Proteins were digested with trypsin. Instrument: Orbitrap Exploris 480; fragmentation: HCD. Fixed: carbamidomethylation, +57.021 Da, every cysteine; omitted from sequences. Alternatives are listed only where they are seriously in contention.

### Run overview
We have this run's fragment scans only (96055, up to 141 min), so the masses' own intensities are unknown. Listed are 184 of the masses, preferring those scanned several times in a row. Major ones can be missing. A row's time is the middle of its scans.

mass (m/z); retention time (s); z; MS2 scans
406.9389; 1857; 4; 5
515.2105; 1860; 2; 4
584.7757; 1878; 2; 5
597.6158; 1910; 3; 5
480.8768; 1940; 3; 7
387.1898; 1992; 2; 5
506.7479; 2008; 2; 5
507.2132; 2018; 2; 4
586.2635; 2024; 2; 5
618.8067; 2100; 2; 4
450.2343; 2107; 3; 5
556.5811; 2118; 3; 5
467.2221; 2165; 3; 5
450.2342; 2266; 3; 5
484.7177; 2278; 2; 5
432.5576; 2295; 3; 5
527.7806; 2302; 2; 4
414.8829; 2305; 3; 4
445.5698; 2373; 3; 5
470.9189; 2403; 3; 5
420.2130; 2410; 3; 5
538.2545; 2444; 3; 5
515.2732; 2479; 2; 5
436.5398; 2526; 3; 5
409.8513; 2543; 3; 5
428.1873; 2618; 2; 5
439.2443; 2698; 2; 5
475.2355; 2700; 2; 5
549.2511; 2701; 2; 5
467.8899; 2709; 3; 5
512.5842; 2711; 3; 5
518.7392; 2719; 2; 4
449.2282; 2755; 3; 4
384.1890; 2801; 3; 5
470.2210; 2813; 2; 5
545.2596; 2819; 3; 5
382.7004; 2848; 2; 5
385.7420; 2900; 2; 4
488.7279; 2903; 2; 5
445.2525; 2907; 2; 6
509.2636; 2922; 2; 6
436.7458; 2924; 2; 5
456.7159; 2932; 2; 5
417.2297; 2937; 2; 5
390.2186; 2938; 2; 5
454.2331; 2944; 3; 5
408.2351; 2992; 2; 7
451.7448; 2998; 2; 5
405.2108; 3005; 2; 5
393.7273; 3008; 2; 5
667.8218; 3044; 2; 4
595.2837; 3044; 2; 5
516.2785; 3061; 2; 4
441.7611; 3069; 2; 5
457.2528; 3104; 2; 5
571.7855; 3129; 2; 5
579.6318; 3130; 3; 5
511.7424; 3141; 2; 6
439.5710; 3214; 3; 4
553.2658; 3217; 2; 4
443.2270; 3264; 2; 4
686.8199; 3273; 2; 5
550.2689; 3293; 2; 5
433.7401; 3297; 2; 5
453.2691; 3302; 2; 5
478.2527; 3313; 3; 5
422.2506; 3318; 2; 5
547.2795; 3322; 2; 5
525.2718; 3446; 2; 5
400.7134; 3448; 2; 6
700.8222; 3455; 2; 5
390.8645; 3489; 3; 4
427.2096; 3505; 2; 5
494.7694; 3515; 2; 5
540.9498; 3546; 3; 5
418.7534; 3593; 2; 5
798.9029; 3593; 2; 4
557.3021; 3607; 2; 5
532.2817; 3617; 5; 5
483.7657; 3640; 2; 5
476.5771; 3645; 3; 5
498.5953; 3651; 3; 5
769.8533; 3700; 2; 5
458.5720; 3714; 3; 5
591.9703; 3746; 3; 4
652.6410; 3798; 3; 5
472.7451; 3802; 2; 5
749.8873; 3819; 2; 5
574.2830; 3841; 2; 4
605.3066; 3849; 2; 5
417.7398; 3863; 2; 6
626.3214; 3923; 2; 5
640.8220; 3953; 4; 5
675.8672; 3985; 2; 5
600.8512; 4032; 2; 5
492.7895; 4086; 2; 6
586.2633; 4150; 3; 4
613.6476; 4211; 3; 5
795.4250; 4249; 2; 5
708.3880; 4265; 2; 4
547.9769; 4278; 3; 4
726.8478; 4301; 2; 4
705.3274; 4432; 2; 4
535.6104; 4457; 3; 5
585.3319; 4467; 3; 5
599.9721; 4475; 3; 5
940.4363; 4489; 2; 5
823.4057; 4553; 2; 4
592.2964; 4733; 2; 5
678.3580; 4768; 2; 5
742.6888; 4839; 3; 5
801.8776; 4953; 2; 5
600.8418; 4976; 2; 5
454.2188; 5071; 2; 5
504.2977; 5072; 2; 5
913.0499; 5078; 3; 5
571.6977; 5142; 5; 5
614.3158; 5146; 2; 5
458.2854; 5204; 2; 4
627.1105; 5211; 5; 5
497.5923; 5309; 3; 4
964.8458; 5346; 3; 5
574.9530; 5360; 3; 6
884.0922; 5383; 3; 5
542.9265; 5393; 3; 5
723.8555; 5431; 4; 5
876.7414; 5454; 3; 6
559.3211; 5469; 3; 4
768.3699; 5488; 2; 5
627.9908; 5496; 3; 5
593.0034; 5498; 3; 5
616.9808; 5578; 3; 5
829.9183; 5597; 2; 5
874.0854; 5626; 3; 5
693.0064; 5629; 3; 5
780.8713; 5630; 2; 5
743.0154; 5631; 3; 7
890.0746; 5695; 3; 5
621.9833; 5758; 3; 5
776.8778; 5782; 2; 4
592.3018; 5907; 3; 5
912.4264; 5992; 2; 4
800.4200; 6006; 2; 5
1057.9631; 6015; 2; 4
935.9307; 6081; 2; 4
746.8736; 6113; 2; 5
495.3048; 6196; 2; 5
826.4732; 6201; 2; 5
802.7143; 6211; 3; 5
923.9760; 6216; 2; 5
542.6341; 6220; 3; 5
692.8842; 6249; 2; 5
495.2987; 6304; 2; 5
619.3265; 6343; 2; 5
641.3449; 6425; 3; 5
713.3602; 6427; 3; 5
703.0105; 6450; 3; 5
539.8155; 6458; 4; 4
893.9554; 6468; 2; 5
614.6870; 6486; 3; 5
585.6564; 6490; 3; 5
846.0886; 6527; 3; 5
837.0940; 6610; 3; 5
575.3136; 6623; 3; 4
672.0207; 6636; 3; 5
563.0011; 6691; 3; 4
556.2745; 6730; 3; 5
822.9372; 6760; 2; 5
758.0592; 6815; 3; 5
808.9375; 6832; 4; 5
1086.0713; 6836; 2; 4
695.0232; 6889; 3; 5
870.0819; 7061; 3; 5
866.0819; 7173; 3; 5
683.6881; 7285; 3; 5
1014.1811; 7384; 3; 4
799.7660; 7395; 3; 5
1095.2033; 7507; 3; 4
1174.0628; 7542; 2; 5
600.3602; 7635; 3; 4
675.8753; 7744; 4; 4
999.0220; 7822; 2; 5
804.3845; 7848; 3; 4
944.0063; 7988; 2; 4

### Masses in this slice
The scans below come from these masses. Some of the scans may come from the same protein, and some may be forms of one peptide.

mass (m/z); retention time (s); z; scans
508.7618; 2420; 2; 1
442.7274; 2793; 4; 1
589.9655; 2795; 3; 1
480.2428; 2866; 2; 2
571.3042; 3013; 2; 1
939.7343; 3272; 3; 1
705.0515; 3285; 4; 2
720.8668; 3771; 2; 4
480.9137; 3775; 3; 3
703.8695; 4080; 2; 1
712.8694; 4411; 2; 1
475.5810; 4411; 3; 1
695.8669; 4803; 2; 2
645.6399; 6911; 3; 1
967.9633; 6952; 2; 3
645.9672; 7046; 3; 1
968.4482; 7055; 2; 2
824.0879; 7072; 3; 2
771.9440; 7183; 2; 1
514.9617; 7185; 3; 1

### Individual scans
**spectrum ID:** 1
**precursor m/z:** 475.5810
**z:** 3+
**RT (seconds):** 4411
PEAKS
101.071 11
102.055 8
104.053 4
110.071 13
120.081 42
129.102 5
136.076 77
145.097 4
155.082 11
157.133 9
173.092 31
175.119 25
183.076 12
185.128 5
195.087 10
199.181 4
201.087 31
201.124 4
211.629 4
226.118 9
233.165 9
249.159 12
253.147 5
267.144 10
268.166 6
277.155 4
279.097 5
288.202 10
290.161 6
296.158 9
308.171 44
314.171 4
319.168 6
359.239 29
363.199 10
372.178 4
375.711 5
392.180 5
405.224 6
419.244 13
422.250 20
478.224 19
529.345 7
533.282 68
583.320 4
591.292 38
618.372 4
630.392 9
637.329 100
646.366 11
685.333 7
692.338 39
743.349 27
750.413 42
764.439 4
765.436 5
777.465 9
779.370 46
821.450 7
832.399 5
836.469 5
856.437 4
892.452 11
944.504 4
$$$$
Call: HGIPQLSTGDMLR - confident
Source protein: Adenylate kinase (adk1, Q1MIC0, Rhizobium johnstonii)
Annotation: {"y1": 175.119, "y2": 288.202, "y3": 419.244, "y5": 591.292, "y6": 692.338, "y7": 779.370, "y8": 892.452, "b2": 195.087, "b3": 308.171, "b4": 405.224, "b5": 533.282, "b5^2": 267.144, "b6": 646.366, "b3-18": 290.161, "a6": 618.372, "int GIP": 268.166, "Imm-Q": 101.071, "Imm-M": 104.053, "Imm-H": 110.071}
Probable co-eluting peptide: EALYDALR (2+, m/z 475.75): b2 201.087, b3 314.171, y3 359.239, y5 637.329, y6 750.413, y7 821.450

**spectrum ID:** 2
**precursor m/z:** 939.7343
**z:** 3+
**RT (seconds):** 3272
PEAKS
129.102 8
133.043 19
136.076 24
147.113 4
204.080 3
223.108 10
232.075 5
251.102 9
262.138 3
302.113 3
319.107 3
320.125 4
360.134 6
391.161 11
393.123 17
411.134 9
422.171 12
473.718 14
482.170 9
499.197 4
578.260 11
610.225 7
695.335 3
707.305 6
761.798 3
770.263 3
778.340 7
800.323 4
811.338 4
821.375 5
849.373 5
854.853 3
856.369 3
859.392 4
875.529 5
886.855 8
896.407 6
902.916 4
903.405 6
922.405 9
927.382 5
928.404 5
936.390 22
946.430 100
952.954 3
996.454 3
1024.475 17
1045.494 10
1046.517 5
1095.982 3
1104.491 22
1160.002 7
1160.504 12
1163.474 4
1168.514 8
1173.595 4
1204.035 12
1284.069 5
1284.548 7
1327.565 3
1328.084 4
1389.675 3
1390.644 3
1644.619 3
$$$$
Call: YSCAQCGSVYHDTDKVPAAEGVCDK - confident
Source protein: Adenylate kinase (adk1, Q1MIC0, Rhizobium johnstonii)
Annotation: {"y1": 147.113, "y2": 262.138, "y3": 422.171, "y5": 578.260, "y6": 707.305, "y7": 778.340, "y8": 849.373, "y9": 946.430, "y9^2": 473.718, "y10": 1045.494, "y11": 1173.595, "y13": 1389.675, "y13^2": 695.335, "y15^2": 821.375, "y16^2": 902.916, "y19^2": 1024.475, "y20^2": 1104.491, "y21^2": 1168.514, "y22^2": 1204.035, "y23^2": 1284.069, "y23^3": 856.369, "y24^2": 1327.565, "b2": 251.102, "b3": 411.134, "b4": 482.170, "b5": 610.225, "b6": 770.263, "b14": 1644.619, "b15^2": 886.855, "b16^2": 936.390, "y1-18": 129.102, "y20-17^2": 1095.982, "y21-17^2": 1160.002, "b3-18": 393.123, "b16-18^2": 927.382, "a2": 223.108, "int CA-28": 204.080, "int CA": 232.075, "int SCA": 319.107, "int CAQ": 360.134, "Imm-C(cam)": 133.043, "Imm-Y": 136.076, "y21-17^2 iso1": 1160.504}

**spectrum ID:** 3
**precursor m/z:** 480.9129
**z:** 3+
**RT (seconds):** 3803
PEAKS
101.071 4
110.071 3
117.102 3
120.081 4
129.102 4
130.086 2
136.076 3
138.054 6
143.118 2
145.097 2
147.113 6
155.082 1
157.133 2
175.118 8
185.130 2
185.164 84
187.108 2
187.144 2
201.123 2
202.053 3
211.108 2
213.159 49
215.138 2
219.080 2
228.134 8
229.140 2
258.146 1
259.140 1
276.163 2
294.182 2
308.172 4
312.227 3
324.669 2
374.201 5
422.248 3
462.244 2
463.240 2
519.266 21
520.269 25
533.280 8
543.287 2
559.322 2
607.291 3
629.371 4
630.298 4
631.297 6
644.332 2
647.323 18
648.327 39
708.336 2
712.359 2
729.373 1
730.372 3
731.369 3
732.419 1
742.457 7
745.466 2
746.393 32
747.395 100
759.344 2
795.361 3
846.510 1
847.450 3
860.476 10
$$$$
Relative to scan 1, this peptide measures about 16.00 Da heavier. Shared peaks include that scan's b3, b5 and y1. Moved by the same mass: scan 1's y5 to 607.291, y6 to 708.336, y7 to 795.361.
Call: HGIPQLSTGDM[Oxidation]LR - fairly confident
Source protein: Adenylate kinase (adk1, Q1MIC0, Rhizobium johnstonii)
Annotation: {"y1": 175.118, "y5": 607.291, "y6": 708.336, "y7": 795.361, "b3": 308.172, "b5": 533.280, "y5-64": 543.287, "y6-64": 644.332, "y7-64": 731.369, "Imm-Q": 101.071, "Imm-H": 110.071}

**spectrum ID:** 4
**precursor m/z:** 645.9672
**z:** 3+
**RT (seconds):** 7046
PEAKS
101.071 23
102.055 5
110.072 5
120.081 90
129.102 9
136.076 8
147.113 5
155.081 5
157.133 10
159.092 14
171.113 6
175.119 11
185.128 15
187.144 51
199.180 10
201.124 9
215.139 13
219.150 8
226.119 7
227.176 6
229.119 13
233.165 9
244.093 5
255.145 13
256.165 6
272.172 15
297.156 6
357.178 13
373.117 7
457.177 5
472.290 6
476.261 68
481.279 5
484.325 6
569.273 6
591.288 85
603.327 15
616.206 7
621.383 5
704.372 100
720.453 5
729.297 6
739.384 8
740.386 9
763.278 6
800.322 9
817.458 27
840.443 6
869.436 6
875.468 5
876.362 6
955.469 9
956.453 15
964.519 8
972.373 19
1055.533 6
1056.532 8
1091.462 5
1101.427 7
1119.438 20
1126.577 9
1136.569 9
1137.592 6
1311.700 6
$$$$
Call: IDQPDCAN[Deamidated]GFILDGFPR - fairly confident
Source protein: Adenylate kinase (adk1, Q1MIC0, Rhizobium johnstonii)
Annotation: {"y1": 175.119, "y2": 272.172, "y4": 476.261, "y5": 591.288, "y6": 704.372, "y7": 817.458, "y8": 964.519, "y10": 1136.569, "b2": 229.119, "b3": 357.178, "b6": 729.297, "b7": 800.322, "b9": 972.373, "b10": 1119.438, "y2-17": 255.145, "b10-18": 1101.427, "a2": 201.124, "int IL-28": 199.180, "int QP": 226.119, "int IL": 227.176, "int DQ": 244.093, "int PDC": 373.117, "int PDCAN[Deamidated]G": 616.206, "Imm-Q": 101.071, "Imm-F": 120.081}

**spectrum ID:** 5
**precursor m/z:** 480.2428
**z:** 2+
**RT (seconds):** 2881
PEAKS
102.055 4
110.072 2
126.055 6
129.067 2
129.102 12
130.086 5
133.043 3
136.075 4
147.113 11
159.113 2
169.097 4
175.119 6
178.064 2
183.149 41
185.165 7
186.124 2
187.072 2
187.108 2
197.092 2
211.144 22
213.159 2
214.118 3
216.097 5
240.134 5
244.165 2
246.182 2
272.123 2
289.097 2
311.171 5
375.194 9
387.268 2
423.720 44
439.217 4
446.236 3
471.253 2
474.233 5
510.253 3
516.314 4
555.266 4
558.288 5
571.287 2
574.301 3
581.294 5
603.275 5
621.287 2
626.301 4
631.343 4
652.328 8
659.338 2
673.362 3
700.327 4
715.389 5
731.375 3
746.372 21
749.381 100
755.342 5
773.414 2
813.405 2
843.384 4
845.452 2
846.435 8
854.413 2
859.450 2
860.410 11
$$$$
Call: VNDDELVR - fairly confident
Source protein: Adenylate kinase (adk1, Q1MIC0, Rhizobium johnstonii)
Annotation: {"y1": 175.119, "y3": 387.268, "y4": 516.314, "y5": 631.343, "y6": 746.372, "y7": 860.410, "b2": 214.118, "y7-17": 843.384, "b2-17": 197.092, "a2": 186.124, "Imm-E": 102.055}
Probable co-eluting peptide: LPPAAAYEK (2+, m/z 480.26): y1 147.113, b2 211.144, y3 439.217, y4 510.253, y5 581.294, y6 652.328, y7 749.381, y8 846.435

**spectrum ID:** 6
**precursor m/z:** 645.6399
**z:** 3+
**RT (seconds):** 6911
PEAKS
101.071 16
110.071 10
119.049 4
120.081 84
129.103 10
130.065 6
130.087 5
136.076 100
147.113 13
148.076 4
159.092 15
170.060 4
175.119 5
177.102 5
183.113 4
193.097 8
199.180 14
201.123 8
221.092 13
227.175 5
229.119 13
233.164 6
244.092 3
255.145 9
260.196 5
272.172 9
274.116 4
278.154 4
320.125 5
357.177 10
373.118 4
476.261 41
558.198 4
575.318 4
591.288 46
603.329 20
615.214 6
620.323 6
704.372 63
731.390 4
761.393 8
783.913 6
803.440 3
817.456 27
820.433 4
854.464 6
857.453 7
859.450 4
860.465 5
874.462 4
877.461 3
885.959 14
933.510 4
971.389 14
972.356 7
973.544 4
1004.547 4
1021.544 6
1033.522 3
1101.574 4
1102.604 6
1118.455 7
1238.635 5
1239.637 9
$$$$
Relative to scan 4, this peptide measures about 0.98 Da lighter. The peaks in common include scan 4's b2, b3, y1, y2, y4, y5, y6 and y7. Moved by the same mass: that scan's b9 to 971.389, b10 to 1118.455.
Call: IDQPDCANGFILDGFPR - confident
Source protein: Adenylate kinase (adk1, Q1MIC0, Rhizobium johnstonii)
Annotation: {"y1": 175.119, "y2": 272.172, "y4": 476.261, "y5": 591.288, "y6": 704.372, "y7": 817.456, "y9": 1021.544, "b2": 229.119, "b3": 357.177, "b9": 971.389, "b10": 1118.455, "y2-17": 255.145, "a2": 201.123, "int IL-28": 199.180, "int IL": 227.175, "int DQ": 244.092, "int DGF": 320.125, "int PDC": 373.118, "int PDCAN": 558.198, "int PDCANG": 615.214, "Imm-Q": 101.071, "Imm-F": 120.081}
Probable co-eluting peptide: YGFDLVHEIQNDELLK (3+, m/z 645.00): y1 147.113, b2 221.092, y2 260.196, y6 731.390, y7 859.450, y9 1101.574, y10 1238.635

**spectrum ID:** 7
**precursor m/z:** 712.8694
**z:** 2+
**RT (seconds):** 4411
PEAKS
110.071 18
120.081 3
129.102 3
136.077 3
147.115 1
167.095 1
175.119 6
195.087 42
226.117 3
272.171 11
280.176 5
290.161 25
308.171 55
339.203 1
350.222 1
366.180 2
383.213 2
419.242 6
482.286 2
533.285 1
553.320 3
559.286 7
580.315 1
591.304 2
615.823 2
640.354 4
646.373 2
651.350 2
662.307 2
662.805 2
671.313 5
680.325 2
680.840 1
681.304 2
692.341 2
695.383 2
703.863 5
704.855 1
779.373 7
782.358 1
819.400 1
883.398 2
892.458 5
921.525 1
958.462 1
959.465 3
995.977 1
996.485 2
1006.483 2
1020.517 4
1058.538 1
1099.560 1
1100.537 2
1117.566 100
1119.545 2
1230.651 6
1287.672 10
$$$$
Same neutral mass as scan 1, at another charge and at about the same time. Recurring here: scan 1's b3, b5, b6, y1, y3, y6, y7 and y8.
Call: HGIPQLSTGDMLR - confident
Source protein: Adenylate kinase (adk1, Q1MIC0, Rhizobium johnstonii)
Annotation: {"y1": 175.119, "y3": 419.242, "y6": 692.341, "y7": 779.373, "y8": 892.458, "y9": 1020.517, "y10": 1117.566, "y10^2": 559.286, "y11": 1230.651, "y11^2": 615.823, "y12": 1287.672, "b2": 195.087, "b3": 308.171, "b5": 533.285, "b6": 646.373, "b10": 1006.483, "y10-18": 1099.560, "y10-17": 1100.537, "b3-18": 290.161, "a2": 167.095, "a3": 280.176, "precursor-18^2": 703.863, "int PQ": 226.117, "int IPQ": 339.203, "Imm-H": 110.071}

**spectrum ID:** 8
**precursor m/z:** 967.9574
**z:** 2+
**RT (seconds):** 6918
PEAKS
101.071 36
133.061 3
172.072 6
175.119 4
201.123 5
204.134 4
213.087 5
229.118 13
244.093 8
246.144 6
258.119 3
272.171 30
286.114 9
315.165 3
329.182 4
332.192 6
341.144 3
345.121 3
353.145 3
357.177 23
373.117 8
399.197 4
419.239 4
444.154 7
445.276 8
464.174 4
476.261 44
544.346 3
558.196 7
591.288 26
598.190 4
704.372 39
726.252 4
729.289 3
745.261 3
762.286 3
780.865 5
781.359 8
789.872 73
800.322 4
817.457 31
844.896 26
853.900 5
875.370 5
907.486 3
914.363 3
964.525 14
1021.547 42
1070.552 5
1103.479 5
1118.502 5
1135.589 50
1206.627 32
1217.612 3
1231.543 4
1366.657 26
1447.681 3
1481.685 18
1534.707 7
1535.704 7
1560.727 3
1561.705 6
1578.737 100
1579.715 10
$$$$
Same neutral mass as scan 6, in a different charge state and at about the same time. The peaks in common include scan 6's b3, y1, y2, y4, y5, y6, y7 and y9.
Call: IDQPDCANGFILDGFPR - confident
Source protein: Adenylate kinase (adk1, Q1MIC0, Rhizobium johnstonii)
Annotation: {"y1": 175.119, "y2": 272.171, "y3": 419.239, "y4": 476.261, "y5": 591.288, "y6": 704.372, "y7": 817.457, "y8": 964.525, "y9": 1021.547, "y10": 1135.589, "y11": 1206.627, "y12": 1366.657, "y13": 1481.685, "y14": 1578.737, "y14^2": 789.872, "y15^2": 853.900, "b2": 229.118, "b3": 357.177, "b6": 729.289, "b7": 800.322, "b8": 914.363, "b11": 1231.543, "y14-18": 1560.727, "y14-17": 1561.705, "y14-18^2": 780.865, "y14-17^2": 781.359, "y15-18^2": 844.896, "a2": 201.123, "a3": 329.182, "int NG": 172.072, "int PD": 213.087, "int DQ": 244.093, "int DQP": 341.144, "int PDC": 373.117, "int PDCA": 444.154, "int PDCAN": 558.196, "Imm-Q": 101.071}

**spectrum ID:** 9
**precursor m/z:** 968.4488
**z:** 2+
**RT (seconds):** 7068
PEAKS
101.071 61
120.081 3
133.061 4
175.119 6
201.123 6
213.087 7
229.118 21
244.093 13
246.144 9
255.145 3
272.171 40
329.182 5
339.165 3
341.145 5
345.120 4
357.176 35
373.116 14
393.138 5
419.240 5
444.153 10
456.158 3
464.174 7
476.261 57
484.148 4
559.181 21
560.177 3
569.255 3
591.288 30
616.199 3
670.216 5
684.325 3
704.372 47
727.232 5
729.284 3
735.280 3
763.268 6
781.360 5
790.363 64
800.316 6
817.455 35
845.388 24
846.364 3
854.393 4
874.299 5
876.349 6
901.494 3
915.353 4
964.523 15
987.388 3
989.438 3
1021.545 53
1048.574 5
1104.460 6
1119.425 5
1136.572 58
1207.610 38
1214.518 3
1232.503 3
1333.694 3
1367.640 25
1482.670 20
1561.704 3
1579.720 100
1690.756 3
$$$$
Same neutral mass as scan 4, at another charge and at about the same time. Shared peaks include scan 4's y1, y2, y4, y5, y6, y7, y8 and y10.
Call: IDQPDCAN[Deamidated]GFILDGFPR - confident
Source protein: Adenylate kinase (adk1, Q1MIC0, Rhizobium johnstonii)
Annotation: {"y1": 175.119, "y2": 272.171, "y3": 419.240, "y4": 476.261, "y5": 591.288, "y6": 704.372, "y7": 817.455, "y8": 964.523, "y9": 1021.545, "y10": 1136.572, "y11": 1207.610, "y12": 1367.640, "y12^2": 684.325, "y13": 1482.670, "y14": 1579.720, "y14^2": 790.363, "y15^2": 854.393, "b2": 229.118, "b3": 357.176, "b5": 569.255, "b6": 729.284, "b7": 800.316, "b8": 915.353, "y2-17": 255.145, "y14-18": 1561.704, "y14-18^2": 781.360, "y15-17": 1690.756, "y15-18^2": 845.388, "b3-18": 339.165, "b11-18": 1214.518, "a2": 201.123, "a3": 329.182, "int PD": 213.087, "int DQ": 244.093, "int DQP": 341.145, "int PDC": 373.116, "int PDCA": 444.153, "int PDCAN[Deamidated]": 559.181, "int PDCAN[Deamidated]G": 616.199, "Imm-Q": 101.071, "Imm-F": 120.081}

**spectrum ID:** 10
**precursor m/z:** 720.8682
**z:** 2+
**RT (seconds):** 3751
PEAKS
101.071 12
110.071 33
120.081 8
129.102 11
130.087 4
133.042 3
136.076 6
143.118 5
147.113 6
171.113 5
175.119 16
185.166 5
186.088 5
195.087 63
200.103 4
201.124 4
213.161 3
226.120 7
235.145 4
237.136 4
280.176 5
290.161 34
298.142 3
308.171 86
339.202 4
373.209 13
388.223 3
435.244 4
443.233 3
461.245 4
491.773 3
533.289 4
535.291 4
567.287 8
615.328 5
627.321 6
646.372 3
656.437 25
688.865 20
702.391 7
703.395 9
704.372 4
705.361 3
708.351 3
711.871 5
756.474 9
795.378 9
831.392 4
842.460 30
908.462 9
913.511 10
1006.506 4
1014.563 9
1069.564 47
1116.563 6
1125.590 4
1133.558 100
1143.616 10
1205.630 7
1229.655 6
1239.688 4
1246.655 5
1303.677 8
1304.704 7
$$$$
The same neutral mass as scan 3, in a different charge state. The peaks in common include scan 3's b3, b5, y1, y6 and y7.
Call: HGIPQLSTGDM[Oxidation]LR - confident
Source protein: Adenylate kinase (adk1, Q1MIC0, Rhizobium johnstonii)
Annotation: {"y1": 175.119, "y3": 435.244, "y6": 708.351, "y7": 795.378, "y8": 908.462, "y10": 1133.558, "y10^2": 567.287, "y11": 1246.655, "y12": 1303.677, "b2": 195.087, "b3": 308.171, "b5": 533.289, "b6": 646.372, "b10": 1006.506, "y10-17": 1116.563, "y10-64^2": 535.291, "y11-17^2": 615.328, "b3-18": 290.161, "a3": 280.176, "precursor-18^2": 711.871, "int GI-28": 143.118, "int GI": 171.113, "int LS": 201.124, "int PQ": 226.120, "int IPQ": 339.202, "Imm-Q": 101.071, "Imm-H": 110.071}

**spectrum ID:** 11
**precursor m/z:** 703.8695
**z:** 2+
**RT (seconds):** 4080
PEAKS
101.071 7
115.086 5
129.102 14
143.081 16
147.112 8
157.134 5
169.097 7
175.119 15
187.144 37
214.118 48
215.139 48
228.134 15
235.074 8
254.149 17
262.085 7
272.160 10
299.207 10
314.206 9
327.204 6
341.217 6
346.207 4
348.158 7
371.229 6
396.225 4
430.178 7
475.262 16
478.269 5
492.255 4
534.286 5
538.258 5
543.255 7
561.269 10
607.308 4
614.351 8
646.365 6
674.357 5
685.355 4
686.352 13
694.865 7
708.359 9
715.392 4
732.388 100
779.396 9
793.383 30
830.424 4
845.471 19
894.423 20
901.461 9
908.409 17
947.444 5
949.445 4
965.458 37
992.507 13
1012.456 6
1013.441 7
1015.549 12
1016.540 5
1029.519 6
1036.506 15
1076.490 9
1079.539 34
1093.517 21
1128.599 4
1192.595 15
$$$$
Call: TLVQADATEAM[Oxidation]LK - fairly confident
Source protein: Adenylate kinase (adk1, Q1MIC0, Rhizobium johnstonii)
Annotation: {"y1": 147.112, "y4": 478.269, "y5": 607.308, "y6": 708.359, "y7": 779.396, "y8": 894.423, "y9": 965.458, "y10": 1093.517, "y11": 1192.595, "b2": 215.139, "b3": 314.206, "y1-18": 129.102, "y8-64": 830.424, "y9-64": 901.461, "y9-18": 947.444, "y10-64": 1029.519, "y10-17": 1076.490, "y10-18^2": 538.258, "a2": 187.144, "int LVQ": 341.217, "Imm-Q": 101.071}
Probable co-eluting peptide: AAALSM[Oxidation]IPTSTGAAK (2+, m/z 703.37): b2 143.081, b3 214.118, b4 327.204, y4 346.207, y6 534.286, b6 561.269, b7 674.357, y8 732.388, y9 845.471, y10 992.507, y11 1079.539

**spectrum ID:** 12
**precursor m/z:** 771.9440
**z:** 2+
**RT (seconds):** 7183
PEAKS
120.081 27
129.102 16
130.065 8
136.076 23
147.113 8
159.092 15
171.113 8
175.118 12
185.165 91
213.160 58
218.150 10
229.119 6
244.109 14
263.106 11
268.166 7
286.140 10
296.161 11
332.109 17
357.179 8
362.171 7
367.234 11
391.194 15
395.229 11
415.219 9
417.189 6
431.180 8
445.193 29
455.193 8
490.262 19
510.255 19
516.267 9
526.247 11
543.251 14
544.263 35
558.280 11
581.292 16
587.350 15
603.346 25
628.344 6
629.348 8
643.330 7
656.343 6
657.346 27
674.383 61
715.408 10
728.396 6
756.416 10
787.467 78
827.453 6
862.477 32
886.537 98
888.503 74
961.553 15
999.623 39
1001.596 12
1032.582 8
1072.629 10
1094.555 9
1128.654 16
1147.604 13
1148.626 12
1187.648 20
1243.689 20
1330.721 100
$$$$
Call: LVSDEIVIAIVSER - confident
Source protein: Adenylate kinase (adk1, Q1MIC0, Rhizobium johnstonii)
Annotation: {"y1": 175.118, "y3": 391.194, "y4": 490.262, "y5": 603.346, "y6": 674.383, "y7": 787.467, "y8": 886.537, "y9": 999.623, "y10": 1128.654, "y11": 1243.689, "y12": 1330.721, "b2": 213.160, "b4": 415.219, "b5": 544.263, "b6": 657.346, "b7": 756.416, "b5-18": 526.247, "a2": 185.165, "a5": 516.267, "a6": 629.348, "int SDE": 332.109, "int VSDE": 431.180, "int SDEI": 445.193}
Probable co-eluting peptide: WGIDAIPSLITTEK (2+, m/z 772.42): y1 147.113, b2 244.109, b6 656.343, y8 888.503, y10 1072.629, y11 1187.648

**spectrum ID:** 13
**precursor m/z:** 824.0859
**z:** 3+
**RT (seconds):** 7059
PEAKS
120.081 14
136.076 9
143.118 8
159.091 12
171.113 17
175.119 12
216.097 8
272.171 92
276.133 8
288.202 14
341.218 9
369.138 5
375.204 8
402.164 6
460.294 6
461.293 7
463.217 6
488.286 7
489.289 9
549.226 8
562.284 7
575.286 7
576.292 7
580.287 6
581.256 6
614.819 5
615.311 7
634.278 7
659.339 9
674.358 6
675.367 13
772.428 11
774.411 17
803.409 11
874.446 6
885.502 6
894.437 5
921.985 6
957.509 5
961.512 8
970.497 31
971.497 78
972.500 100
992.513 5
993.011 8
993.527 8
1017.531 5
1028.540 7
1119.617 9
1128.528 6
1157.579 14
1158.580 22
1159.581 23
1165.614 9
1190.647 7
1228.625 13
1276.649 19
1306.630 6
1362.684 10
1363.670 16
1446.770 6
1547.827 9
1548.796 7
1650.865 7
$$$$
Call: ADTNFGFAVPVSVHGVDGSILDPR - fairly confident
Source protein: Phosphoenolpyruvate carboxykinase (ATP) (pckA, Q1MNG2, Rhizobium johnstonii)
Annotation: {"y1": 175.119, "y2": 272.171, "y9": 971.497, "y10": 1028.540, "y11": 1165.614, "y15": 1547.827, "y15^2": 774.411, "y19^2": 961.512, "b4": 402.164, "b5": 549.226, "int GFA": 276.133, "int GFAV": 375.204, "Imm-F": 120.081}

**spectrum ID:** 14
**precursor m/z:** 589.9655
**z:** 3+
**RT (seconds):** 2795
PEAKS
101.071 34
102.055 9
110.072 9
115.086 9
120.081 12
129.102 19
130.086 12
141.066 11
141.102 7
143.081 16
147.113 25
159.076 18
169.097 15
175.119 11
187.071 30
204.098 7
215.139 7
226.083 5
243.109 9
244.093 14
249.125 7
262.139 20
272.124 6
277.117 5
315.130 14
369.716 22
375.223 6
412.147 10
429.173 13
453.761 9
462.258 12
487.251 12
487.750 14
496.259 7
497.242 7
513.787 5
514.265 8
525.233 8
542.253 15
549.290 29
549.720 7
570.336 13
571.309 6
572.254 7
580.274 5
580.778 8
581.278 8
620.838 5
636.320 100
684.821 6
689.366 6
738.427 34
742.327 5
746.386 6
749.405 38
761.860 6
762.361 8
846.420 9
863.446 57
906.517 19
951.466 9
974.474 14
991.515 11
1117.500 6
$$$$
Call: FENHVDGGVRDAAPGVK - fairly confident
Source protein: Phosphoenolpyruvate carboxykinase (ATP) (pckA, Q1MNG2, Rhizobium johnstonii)
Annotation: {"y1": 147.113, "y11^2": 513.787, "y12^2": 571.309, "y13^2": 620.838, "y14^2": 689.366, "y15^2": 746.386, "b2": 277.117, "b6": 742.327, "b13^2": 684.821, "b15^2": 761.860, "y1-18": 129.102, "y1-17": 130.086, "a2": 249.125, "Imm-E": 102.055, "Imm-H": 110.072, "Imm-F": 120.081, "b15^2 iso1": 762.361}
Probable co-eluting peptide: ADQNLSSSLDK (2+, m/z 589.29): b2 187.071, y2 262.139, b3 315.130, y3 375.223, b4 429.173, y4 462.258, y5 549.290, y6 636.320, y7 749.405, y8 863.446

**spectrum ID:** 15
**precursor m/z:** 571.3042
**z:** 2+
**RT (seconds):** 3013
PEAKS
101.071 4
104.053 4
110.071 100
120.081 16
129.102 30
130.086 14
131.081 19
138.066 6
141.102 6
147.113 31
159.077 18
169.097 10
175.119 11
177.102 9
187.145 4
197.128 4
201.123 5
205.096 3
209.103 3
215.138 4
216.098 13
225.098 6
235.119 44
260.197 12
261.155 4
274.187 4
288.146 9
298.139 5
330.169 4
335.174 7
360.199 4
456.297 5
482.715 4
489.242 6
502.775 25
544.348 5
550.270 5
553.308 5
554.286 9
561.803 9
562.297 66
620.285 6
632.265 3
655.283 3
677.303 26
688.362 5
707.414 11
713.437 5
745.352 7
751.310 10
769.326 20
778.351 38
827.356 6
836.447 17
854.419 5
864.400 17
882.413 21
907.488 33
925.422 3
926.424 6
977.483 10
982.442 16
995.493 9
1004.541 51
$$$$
Call: HPAEYGNLLK - confident
Source protein: Phosphoenolpyruvate carboxykinase (ATP) (pckA, Q1MNG2, Rhizobium johnstonii)
Annotation: {"y1": 147.113, "y2": 260.197, "y5": 544.348, "y6": 707.414, "y7": 836.447, "y8": 907.488, "y9": 1004.541, "y9^2": 502.775, "b2": 235.119, "b6": 655.283, "b7": 769.326, "b8": 882.413, "b9": 995.493, "y1-18": 129.102, "y1-17": 130.086, "b3-18": 288.146, "b7-18": 751.310, "b8-18": 864.400, "b9-18": 977.483, "b9-18^2": 489.242, "a8": 854.419, "precursor-18^2": 562.297, "int PA-28": 141.102, "int PA": 169.097, "int PAE": 298.139, "int PAEYGN": 632.265, "Imm-H": 110.071}
Probable co-eluting peptide: SAGFTGMEQGR (2+, m/z 570.76): b2 159.077, y1 175.119, b3 216.098, y3 360.199, y5 620.285, y6 677.303, y7 778.351, y8 925.422, y9 982.442

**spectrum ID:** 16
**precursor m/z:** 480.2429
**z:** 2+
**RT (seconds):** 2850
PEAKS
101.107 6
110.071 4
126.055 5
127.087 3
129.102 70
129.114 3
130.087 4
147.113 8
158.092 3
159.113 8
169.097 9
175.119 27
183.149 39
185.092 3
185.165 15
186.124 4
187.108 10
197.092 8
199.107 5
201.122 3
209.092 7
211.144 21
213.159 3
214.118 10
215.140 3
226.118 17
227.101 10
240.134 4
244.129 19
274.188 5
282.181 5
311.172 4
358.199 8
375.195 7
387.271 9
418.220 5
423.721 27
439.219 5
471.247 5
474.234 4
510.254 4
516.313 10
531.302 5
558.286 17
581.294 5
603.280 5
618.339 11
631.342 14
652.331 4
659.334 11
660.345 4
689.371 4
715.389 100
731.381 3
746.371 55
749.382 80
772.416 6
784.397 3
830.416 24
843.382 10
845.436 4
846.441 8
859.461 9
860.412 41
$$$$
The same precursor as scan 5. Recurring here: that scan's b2, y1, y3, y4, y5, y6 and y7.
Call: VNDDELVR - confident
Source protein: Adenylate kinase (adk1, Q1MIC0, Rhizobium johnstonii)
Annotation: {"y1": 175.119, "y2": 274.188, "y3": 387.271, "y4": 516.313, "y5": 631.342, "y6": 746.371, "y7": 860.412, "b2": 214.118, "y1-17": 158.092, "y7-17": 843.382, "b2-17": 197.092, "a2": 186.124, "Imm-R": 129.114}
Probable co-eluting peptide: LPPAAAYEK (2+, m/z 480.26): y1 147.113, b2 211.144, y3 439.219, y4 510.254, y5 581.294, y6 652.331, y7 749.382, y8 846.441

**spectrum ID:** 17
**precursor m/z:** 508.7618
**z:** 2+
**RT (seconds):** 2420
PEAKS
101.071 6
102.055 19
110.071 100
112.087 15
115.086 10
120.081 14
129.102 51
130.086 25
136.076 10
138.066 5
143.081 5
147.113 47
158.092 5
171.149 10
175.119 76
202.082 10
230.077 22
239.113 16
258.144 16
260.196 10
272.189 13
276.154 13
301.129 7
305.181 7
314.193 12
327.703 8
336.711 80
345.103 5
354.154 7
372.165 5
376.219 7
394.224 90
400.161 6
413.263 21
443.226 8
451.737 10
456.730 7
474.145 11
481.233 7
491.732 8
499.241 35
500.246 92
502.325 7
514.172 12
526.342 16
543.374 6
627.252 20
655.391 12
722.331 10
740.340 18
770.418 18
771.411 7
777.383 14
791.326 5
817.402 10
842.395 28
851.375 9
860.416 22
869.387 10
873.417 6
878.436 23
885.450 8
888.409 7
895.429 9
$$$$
Call: NDDELVRR - confident
Source protein: Adenylate kinase (adk1, Q1MIC0, Rhizobium johnstonii)
Annotation: {"y1": 175.119, "y4": 543.374, "y4^2": 272.189, "y5^2": 336.711, "y6^2": 394.224, "y7^2": 451.737, "b2": 230.077, "b3": 345.103, "b4": 474.145, "b7": 842.395, "y1-17": 158.092, "y2-17": 314.193, "y3-17": 413.263, "y4-17": 526.342, "y5-17": 655.391, "y5-18^2": 327.703, "y6-17": 770.418, "y7-17^2": 443.226, "a2": 202.082, "precursor-17^2": 500.246, "Imm-E": 102.055, "Imm-R-17": 112.087}

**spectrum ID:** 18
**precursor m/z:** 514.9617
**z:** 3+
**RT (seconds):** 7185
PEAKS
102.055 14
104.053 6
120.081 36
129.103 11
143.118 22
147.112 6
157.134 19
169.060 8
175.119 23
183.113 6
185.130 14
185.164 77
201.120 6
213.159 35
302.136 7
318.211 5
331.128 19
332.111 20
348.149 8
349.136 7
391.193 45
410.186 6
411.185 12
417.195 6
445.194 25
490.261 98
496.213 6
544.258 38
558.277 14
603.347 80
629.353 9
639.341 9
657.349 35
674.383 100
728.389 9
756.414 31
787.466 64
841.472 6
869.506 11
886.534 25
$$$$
The same neutral mass as scan 12, at another charge and at about the same time. Shared peaks include that scan's b7, y1, y3, y4, y5, y6, y7 and y8.
Call: LVSDEIVIAIVSER - confident
Source protein: Adenylate kinase (adk1, Q1MIC0, Rhizobium johnstonii)
Annotation: {"y1": 175.119, "y3": 391.193, "y4": 490.261, "y5": 603.347, "y6": 674.383, "y7": 787.466, "y8": 886.534, "b2": 213.159, "b5": 544.258, "b6": 657.349, "b7": 756.414, "b6-18": 639.341, "a2": 185.164, "a6": 629.353, "int IA-28": 157.134, "int IA": 185.130, "int VSD": 302.136, "int SDE": 332.111, "int SDEI": 445.194, "Imm-E": 102.055}

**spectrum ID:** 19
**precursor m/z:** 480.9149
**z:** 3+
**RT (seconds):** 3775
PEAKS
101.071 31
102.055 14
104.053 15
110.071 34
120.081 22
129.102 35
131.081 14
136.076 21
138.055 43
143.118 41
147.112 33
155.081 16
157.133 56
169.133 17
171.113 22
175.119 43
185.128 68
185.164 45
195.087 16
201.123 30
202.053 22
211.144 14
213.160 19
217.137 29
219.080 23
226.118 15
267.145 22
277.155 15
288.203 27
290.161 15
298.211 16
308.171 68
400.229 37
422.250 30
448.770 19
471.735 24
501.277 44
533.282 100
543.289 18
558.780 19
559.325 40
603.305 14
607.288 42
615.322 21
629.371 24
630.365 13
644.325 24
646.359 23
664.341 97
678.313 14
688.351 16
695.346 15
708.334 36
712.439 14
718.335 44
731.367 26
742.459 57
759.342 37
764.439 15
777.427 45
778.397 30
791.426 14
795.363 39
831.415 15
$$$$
The same neutral mass as scan 10, at another charge and at about the same time. Shared peaks include that scan's b2, b3, b5, y1 and y7.
Call: HGIPQLSTGDM[Oxidation]LR - confident
Source protein: Adenylate kinase (adk1, Q1MIC0, Rhizobium johnstonii)
Annotation: {"y1": 175.119, "y2": 288.203, "y5": 607.288, "y6": 708.334, "y7": 795.363, "b2": 195.087, "b3": 308.171, "b5": 533.282, "b5^2": 267.145, "y5-64": 543.289, "y7-64": 731.367, "b3-18": 290.161, "Imm-Q": 101.071, "Imm-M": 104.053, "Imm-H": 110.071}

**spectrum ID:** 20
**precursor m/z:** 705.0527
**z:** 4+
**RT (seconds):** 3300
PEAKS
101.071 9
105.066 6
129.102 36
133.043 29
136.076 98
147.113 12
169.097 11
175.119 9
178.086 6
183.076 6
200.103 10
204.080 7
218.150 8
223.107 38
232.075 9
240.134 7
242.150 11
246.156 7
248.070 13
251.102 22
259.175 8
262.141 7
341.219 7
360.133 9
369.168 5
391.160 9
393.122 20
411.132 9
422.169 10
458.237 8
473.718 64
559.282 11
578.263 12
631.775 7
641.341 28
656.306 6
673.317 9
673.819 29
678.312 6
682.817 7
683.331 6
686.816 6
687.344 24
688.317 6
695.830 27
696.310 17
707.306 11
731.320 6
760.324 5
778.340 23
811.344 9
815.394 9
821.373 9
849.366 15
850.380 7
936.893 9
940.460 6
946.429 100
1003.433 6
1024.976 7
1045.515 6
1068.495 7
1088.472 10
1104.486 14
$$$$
The same neutral mass as scan 2, at another charge and at about the same time. The peaks in common include that scan's y6, y7, y8, y9, y9^2, y10, y15^2 and y20^2.
Call: YSCAQCGSVYHDTDKVPAAEGVCDK - confident
Source protein: Adenylate kinase (adk1, Q1MIC0, Rhizobium johnstonii)
Annotation: {"y1": 147.113, "y2": 262.141, "y3": 422.169, "y5": 578.263, "y6": 707.306, "y7": 778.340, "y8": 849.366, "y9": 946.429, "y9^2": 473.718, "y10": 1045.515, "y15^2": 821.373, "y20^2": 1104.486, "b2": 251.102, "b3": 411.132, "y1-18": 129.102, "y7-18": 760.324, "y13-17^2": 686.816, "b3-18": 393.122, "a2": 223.107, "int PA": 169.097, "int AQ": 200.103, "int CA-28": 204.080, "int CA": 232.075, "int PAA": 240.134, "int SC": 248.070, "int CAQ": 360.133, "Imm-Q": 101.071, "Imm-C(cam)": 133.043, "Imm-Y": 136.076}

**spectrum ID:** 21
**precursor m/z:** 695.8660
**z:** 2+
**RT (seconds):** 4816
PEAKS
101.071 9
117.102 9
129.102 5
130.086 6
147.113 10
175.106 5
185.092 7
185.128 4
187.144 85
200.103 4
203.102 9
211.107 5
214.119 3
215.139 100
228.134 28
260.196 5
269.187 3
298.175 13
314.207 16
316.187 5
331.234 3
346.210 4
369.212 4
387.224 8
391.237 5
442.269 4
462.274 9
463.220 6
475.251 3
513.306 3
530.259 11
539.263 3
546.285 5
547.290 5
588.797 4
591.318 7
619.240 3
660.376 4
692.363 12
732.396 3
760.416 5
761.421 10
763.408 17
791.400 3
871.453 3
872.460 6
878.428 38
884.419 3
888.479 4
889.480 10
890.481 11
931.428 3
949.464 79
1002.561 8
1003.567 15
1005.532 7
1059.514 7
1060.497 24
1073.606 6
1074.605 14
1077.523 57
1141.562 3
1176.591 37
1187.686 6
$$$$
Against scan 11, this peptide measures about 16.01 Da lighter. The peaks in common include that scan's b2, b3 and y1. Shifted by that mass: that scan's y4 to 462.274, y6 to 692.363, y8 to 878.428, y9 to 949.464, y10 to 1077.523.
Call: TLVQADATEAMLK - confident
Source protein: Adenylate kinase (adk1, Q1MIC0, Rhizobium johnstonii)
Annotation: {"y1": 147.113, "y2": 260.196, "y3": 391.237, "y4": 462.274, "y5": 591.318, "y6": 692.363, "y7": 763.408, "y8": 878.428, "y9": 949.464, "y10": 1077.523, "y10^2": 539.263, "y11": 1176.591, "y11^2": 588.797, "b2": 215.139, "b3": 314.207, "b4": 442.269, "b5": 513.306, "y1-18": 129.102, "y1-17": 130.086, "y10-18": 1059.514, "y10-17": 1060.497, "y10-18^2": 530.259, "a2": 187.144, "int QA": 200.103, "int VQ": 228.134, "Imm-Q": 101.071}
Probable co-eluting peptide: TTLALQTIAEAQK (2+, m/z 694.40): b2 203.102, b3 316.187, y3 346.210, b4 387.224, y4 475.251, y5 546.285, y7 760.416, y8 888.479

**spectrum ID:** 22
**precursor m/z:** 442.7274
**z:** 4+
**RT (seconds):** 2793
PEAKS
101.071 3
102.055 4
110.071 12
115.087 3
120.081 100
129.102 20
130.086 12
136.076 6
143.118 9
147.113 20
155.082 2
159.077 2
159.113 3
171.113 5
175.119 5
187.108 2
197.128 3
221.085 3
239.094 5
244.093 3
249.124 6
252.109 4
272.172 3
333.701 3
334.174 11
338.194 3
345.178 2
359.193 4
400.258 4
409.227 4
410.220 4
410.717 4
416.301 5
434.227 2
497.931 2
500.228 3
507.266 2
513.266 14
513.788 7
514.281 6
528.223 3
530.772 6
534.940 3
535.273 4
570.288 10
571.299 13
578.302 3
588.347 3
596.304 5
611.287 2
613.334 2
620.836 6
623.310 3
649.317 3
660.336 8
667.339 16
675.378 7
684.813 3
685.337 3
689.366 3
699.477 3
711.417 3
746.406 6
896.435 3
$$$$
The same neutral mass as scan 14, in a different charge state and at about the same time. Shared peaks include scan 14's b13^2, y1, y11^2, y12^2, y13^2 and y14^2.
Call: FENHVDGGVRDAAPGVK - fairly confident
Source protein: Phosphoenolpyruvate carboxykinase (ATP) (pckA, Q1MNG2, Rhizobium johnstonii)
Annotation: {"y1": 147.113, "y4": 400.258, "y11^2": 513.788, "y12^2": 571.299, "y13^2": 620.836, "y14^2": 689.366, "y15^3": 497.931, "b4": 528.223, "b13^2": 684.813, "y1-18": 129.102, "y1-17": 130.086, "a2": 249.124, "a4": 500.228, "int PG": 155.082, "int EN": 244.093, "int NH": 252.109, "Imm-E": 102.055, "Imm-H": 110.071, "Imm-F": 120.081}
Probable co-eluting peptide: KTDPAFPPNPDK (3+, m/z 442.89): b3 345.178, y3 359.193, b5 513.266, y5 570.288, b6 660.336, y6 667.339

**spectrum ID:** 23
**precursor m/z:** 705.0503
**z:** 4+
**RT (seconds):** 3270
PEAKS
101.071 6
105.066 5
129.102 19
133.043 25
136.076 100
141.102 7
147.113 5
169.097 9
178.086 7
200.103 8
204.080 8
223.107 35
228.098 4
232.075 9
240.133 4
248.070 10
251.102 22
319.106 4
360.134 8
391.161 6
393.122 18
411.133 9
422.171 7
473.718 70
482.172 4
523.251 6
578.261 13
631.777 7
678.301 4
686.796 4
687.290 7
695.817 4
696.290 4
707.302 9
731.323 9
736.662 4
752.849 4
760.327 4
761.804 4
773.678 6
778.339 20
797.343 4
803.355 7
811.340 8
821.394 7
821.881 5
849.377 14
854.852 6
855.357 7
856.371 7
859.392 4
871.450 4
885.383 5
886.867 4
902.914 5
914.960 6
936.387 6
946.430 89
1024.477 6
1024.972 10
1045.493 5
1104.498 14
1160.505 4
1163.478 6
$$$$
Same neutral mass as scan 2, at another charge and at about the same time. Recurring here: scan 2's y8, y9, y9^2, y10, y16^2, y19^2, y20^2 and y23^3.
Call: YSCAQCGSVYHDTDKVPAAEGVCDK - confident
Source protein: Adenylate kinase (adk1, Q1MIC0, Rhizobium johnstonii)
Annotation: {"y1": 147.113, "y3": 422.171, "y5": 578.261, "y6": 707.302, "y7": 778.339, "y8": 849.377, "y9": 946.430, "y9^2": 473.718, "y10": 1045.493, "y10^2": 523.251, "y14^2": 752.849, "y16^2": 902.914, "y19^2": 1024.477, "y20^2": 1104.498, "y20^3": 736.662, "y23^3": 856.371, "y24^3": 885.383, "b2": 251.102, "b3": 411.133, "b4": 482.172, "b16^2": 936.387, "y1-18": 129.102, "y7-18": 760.327, "b3-18": 393.122, "a2": 223.107, "int PA-28": 141.102, "int PA": 169.097, "int AQ": 200.103, "int CA-28": 204.080, "int CA": 232.075, "int PAA": 240.133, "int SC": 248.070, "int SCA": 319.106, "int CAQ": 360.134, "Imm-Q": 101.071, "Imm-C(cam)": 133.043, "Imm-Y": 136.076, "y19^2 iso1": 1024.972}

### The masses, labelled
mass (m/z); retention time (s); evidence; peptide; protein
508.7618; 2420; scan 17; NDDELVRR; adk1
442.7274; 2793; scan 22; FENHVDGGVRDAAPGVK; pckA
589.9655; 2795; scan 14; FENHVDGGVRDAAPGVK; pckA
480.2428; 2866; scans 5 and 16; VNDDELVR; adk1
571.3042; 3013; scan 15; HPAEYGNLLK; pckA
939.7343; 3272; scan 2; YSCAQCGSVYHDTDKVPAAEGVCDK; adk1
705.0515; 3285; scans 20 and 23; YSCAQCGSVYHDTDKVPAAEGVCDK; adk1
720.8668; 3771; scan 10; HGIPQLSTGDM[Oxidation]LR; adk1
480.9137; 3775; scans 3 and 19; HGIPQLSTGDM[Oxidation]LR; adk1
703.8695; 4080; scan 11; TLVQADATEAM[Oxidation]LK; adk1
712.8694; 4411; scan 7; HGIPQLSTGDMLR; adk1
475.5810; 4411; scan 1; HGIPQLSTGDMLR; adk1
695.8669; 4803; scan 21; TLVQADATEAMLK; adk1
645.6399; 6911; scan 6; IDQPDCANGFILDGFPR; adk1
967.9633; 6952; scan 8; IDQPDCANGFILDGFPR; adk1
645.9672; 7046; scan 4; IDQPDCAN[Deamidated]GFILDGFPR; adk1
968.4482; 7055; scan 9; IDQPDCAN[Deamidated]GFILDGFPR; adk1
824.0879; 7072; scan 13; ADTNFGFAVPVSVHGVDGSILDPR; pckA
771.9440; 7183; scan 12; LVSDEIVIAIVSER; adk1
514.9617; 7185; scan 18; LVSDEIVIAIVSER; adk1

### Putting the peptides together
- Scans 1, 2, 3, 4, 5, 6, 7, 8, 9, 10, 11, 12, 16, 17, 18, 19, 20, 21 and 23: 7 peptides of Adenylate kinase (adk1, Q1MIC0, Rhizobium johnstonii). These scans cover residues 24-36, 58-101, 115-123 and 128-152 of its 216 residues.
- Scans 13, 14, 15 and 22: 3 peptides of Phosphoenolpyruvate carboxykinase (ATP) (pckA, Q1MNG2, Rhizobium johnstonii). These scans cover residues 405-414, 466-489 and 516-532 of its 536 residues.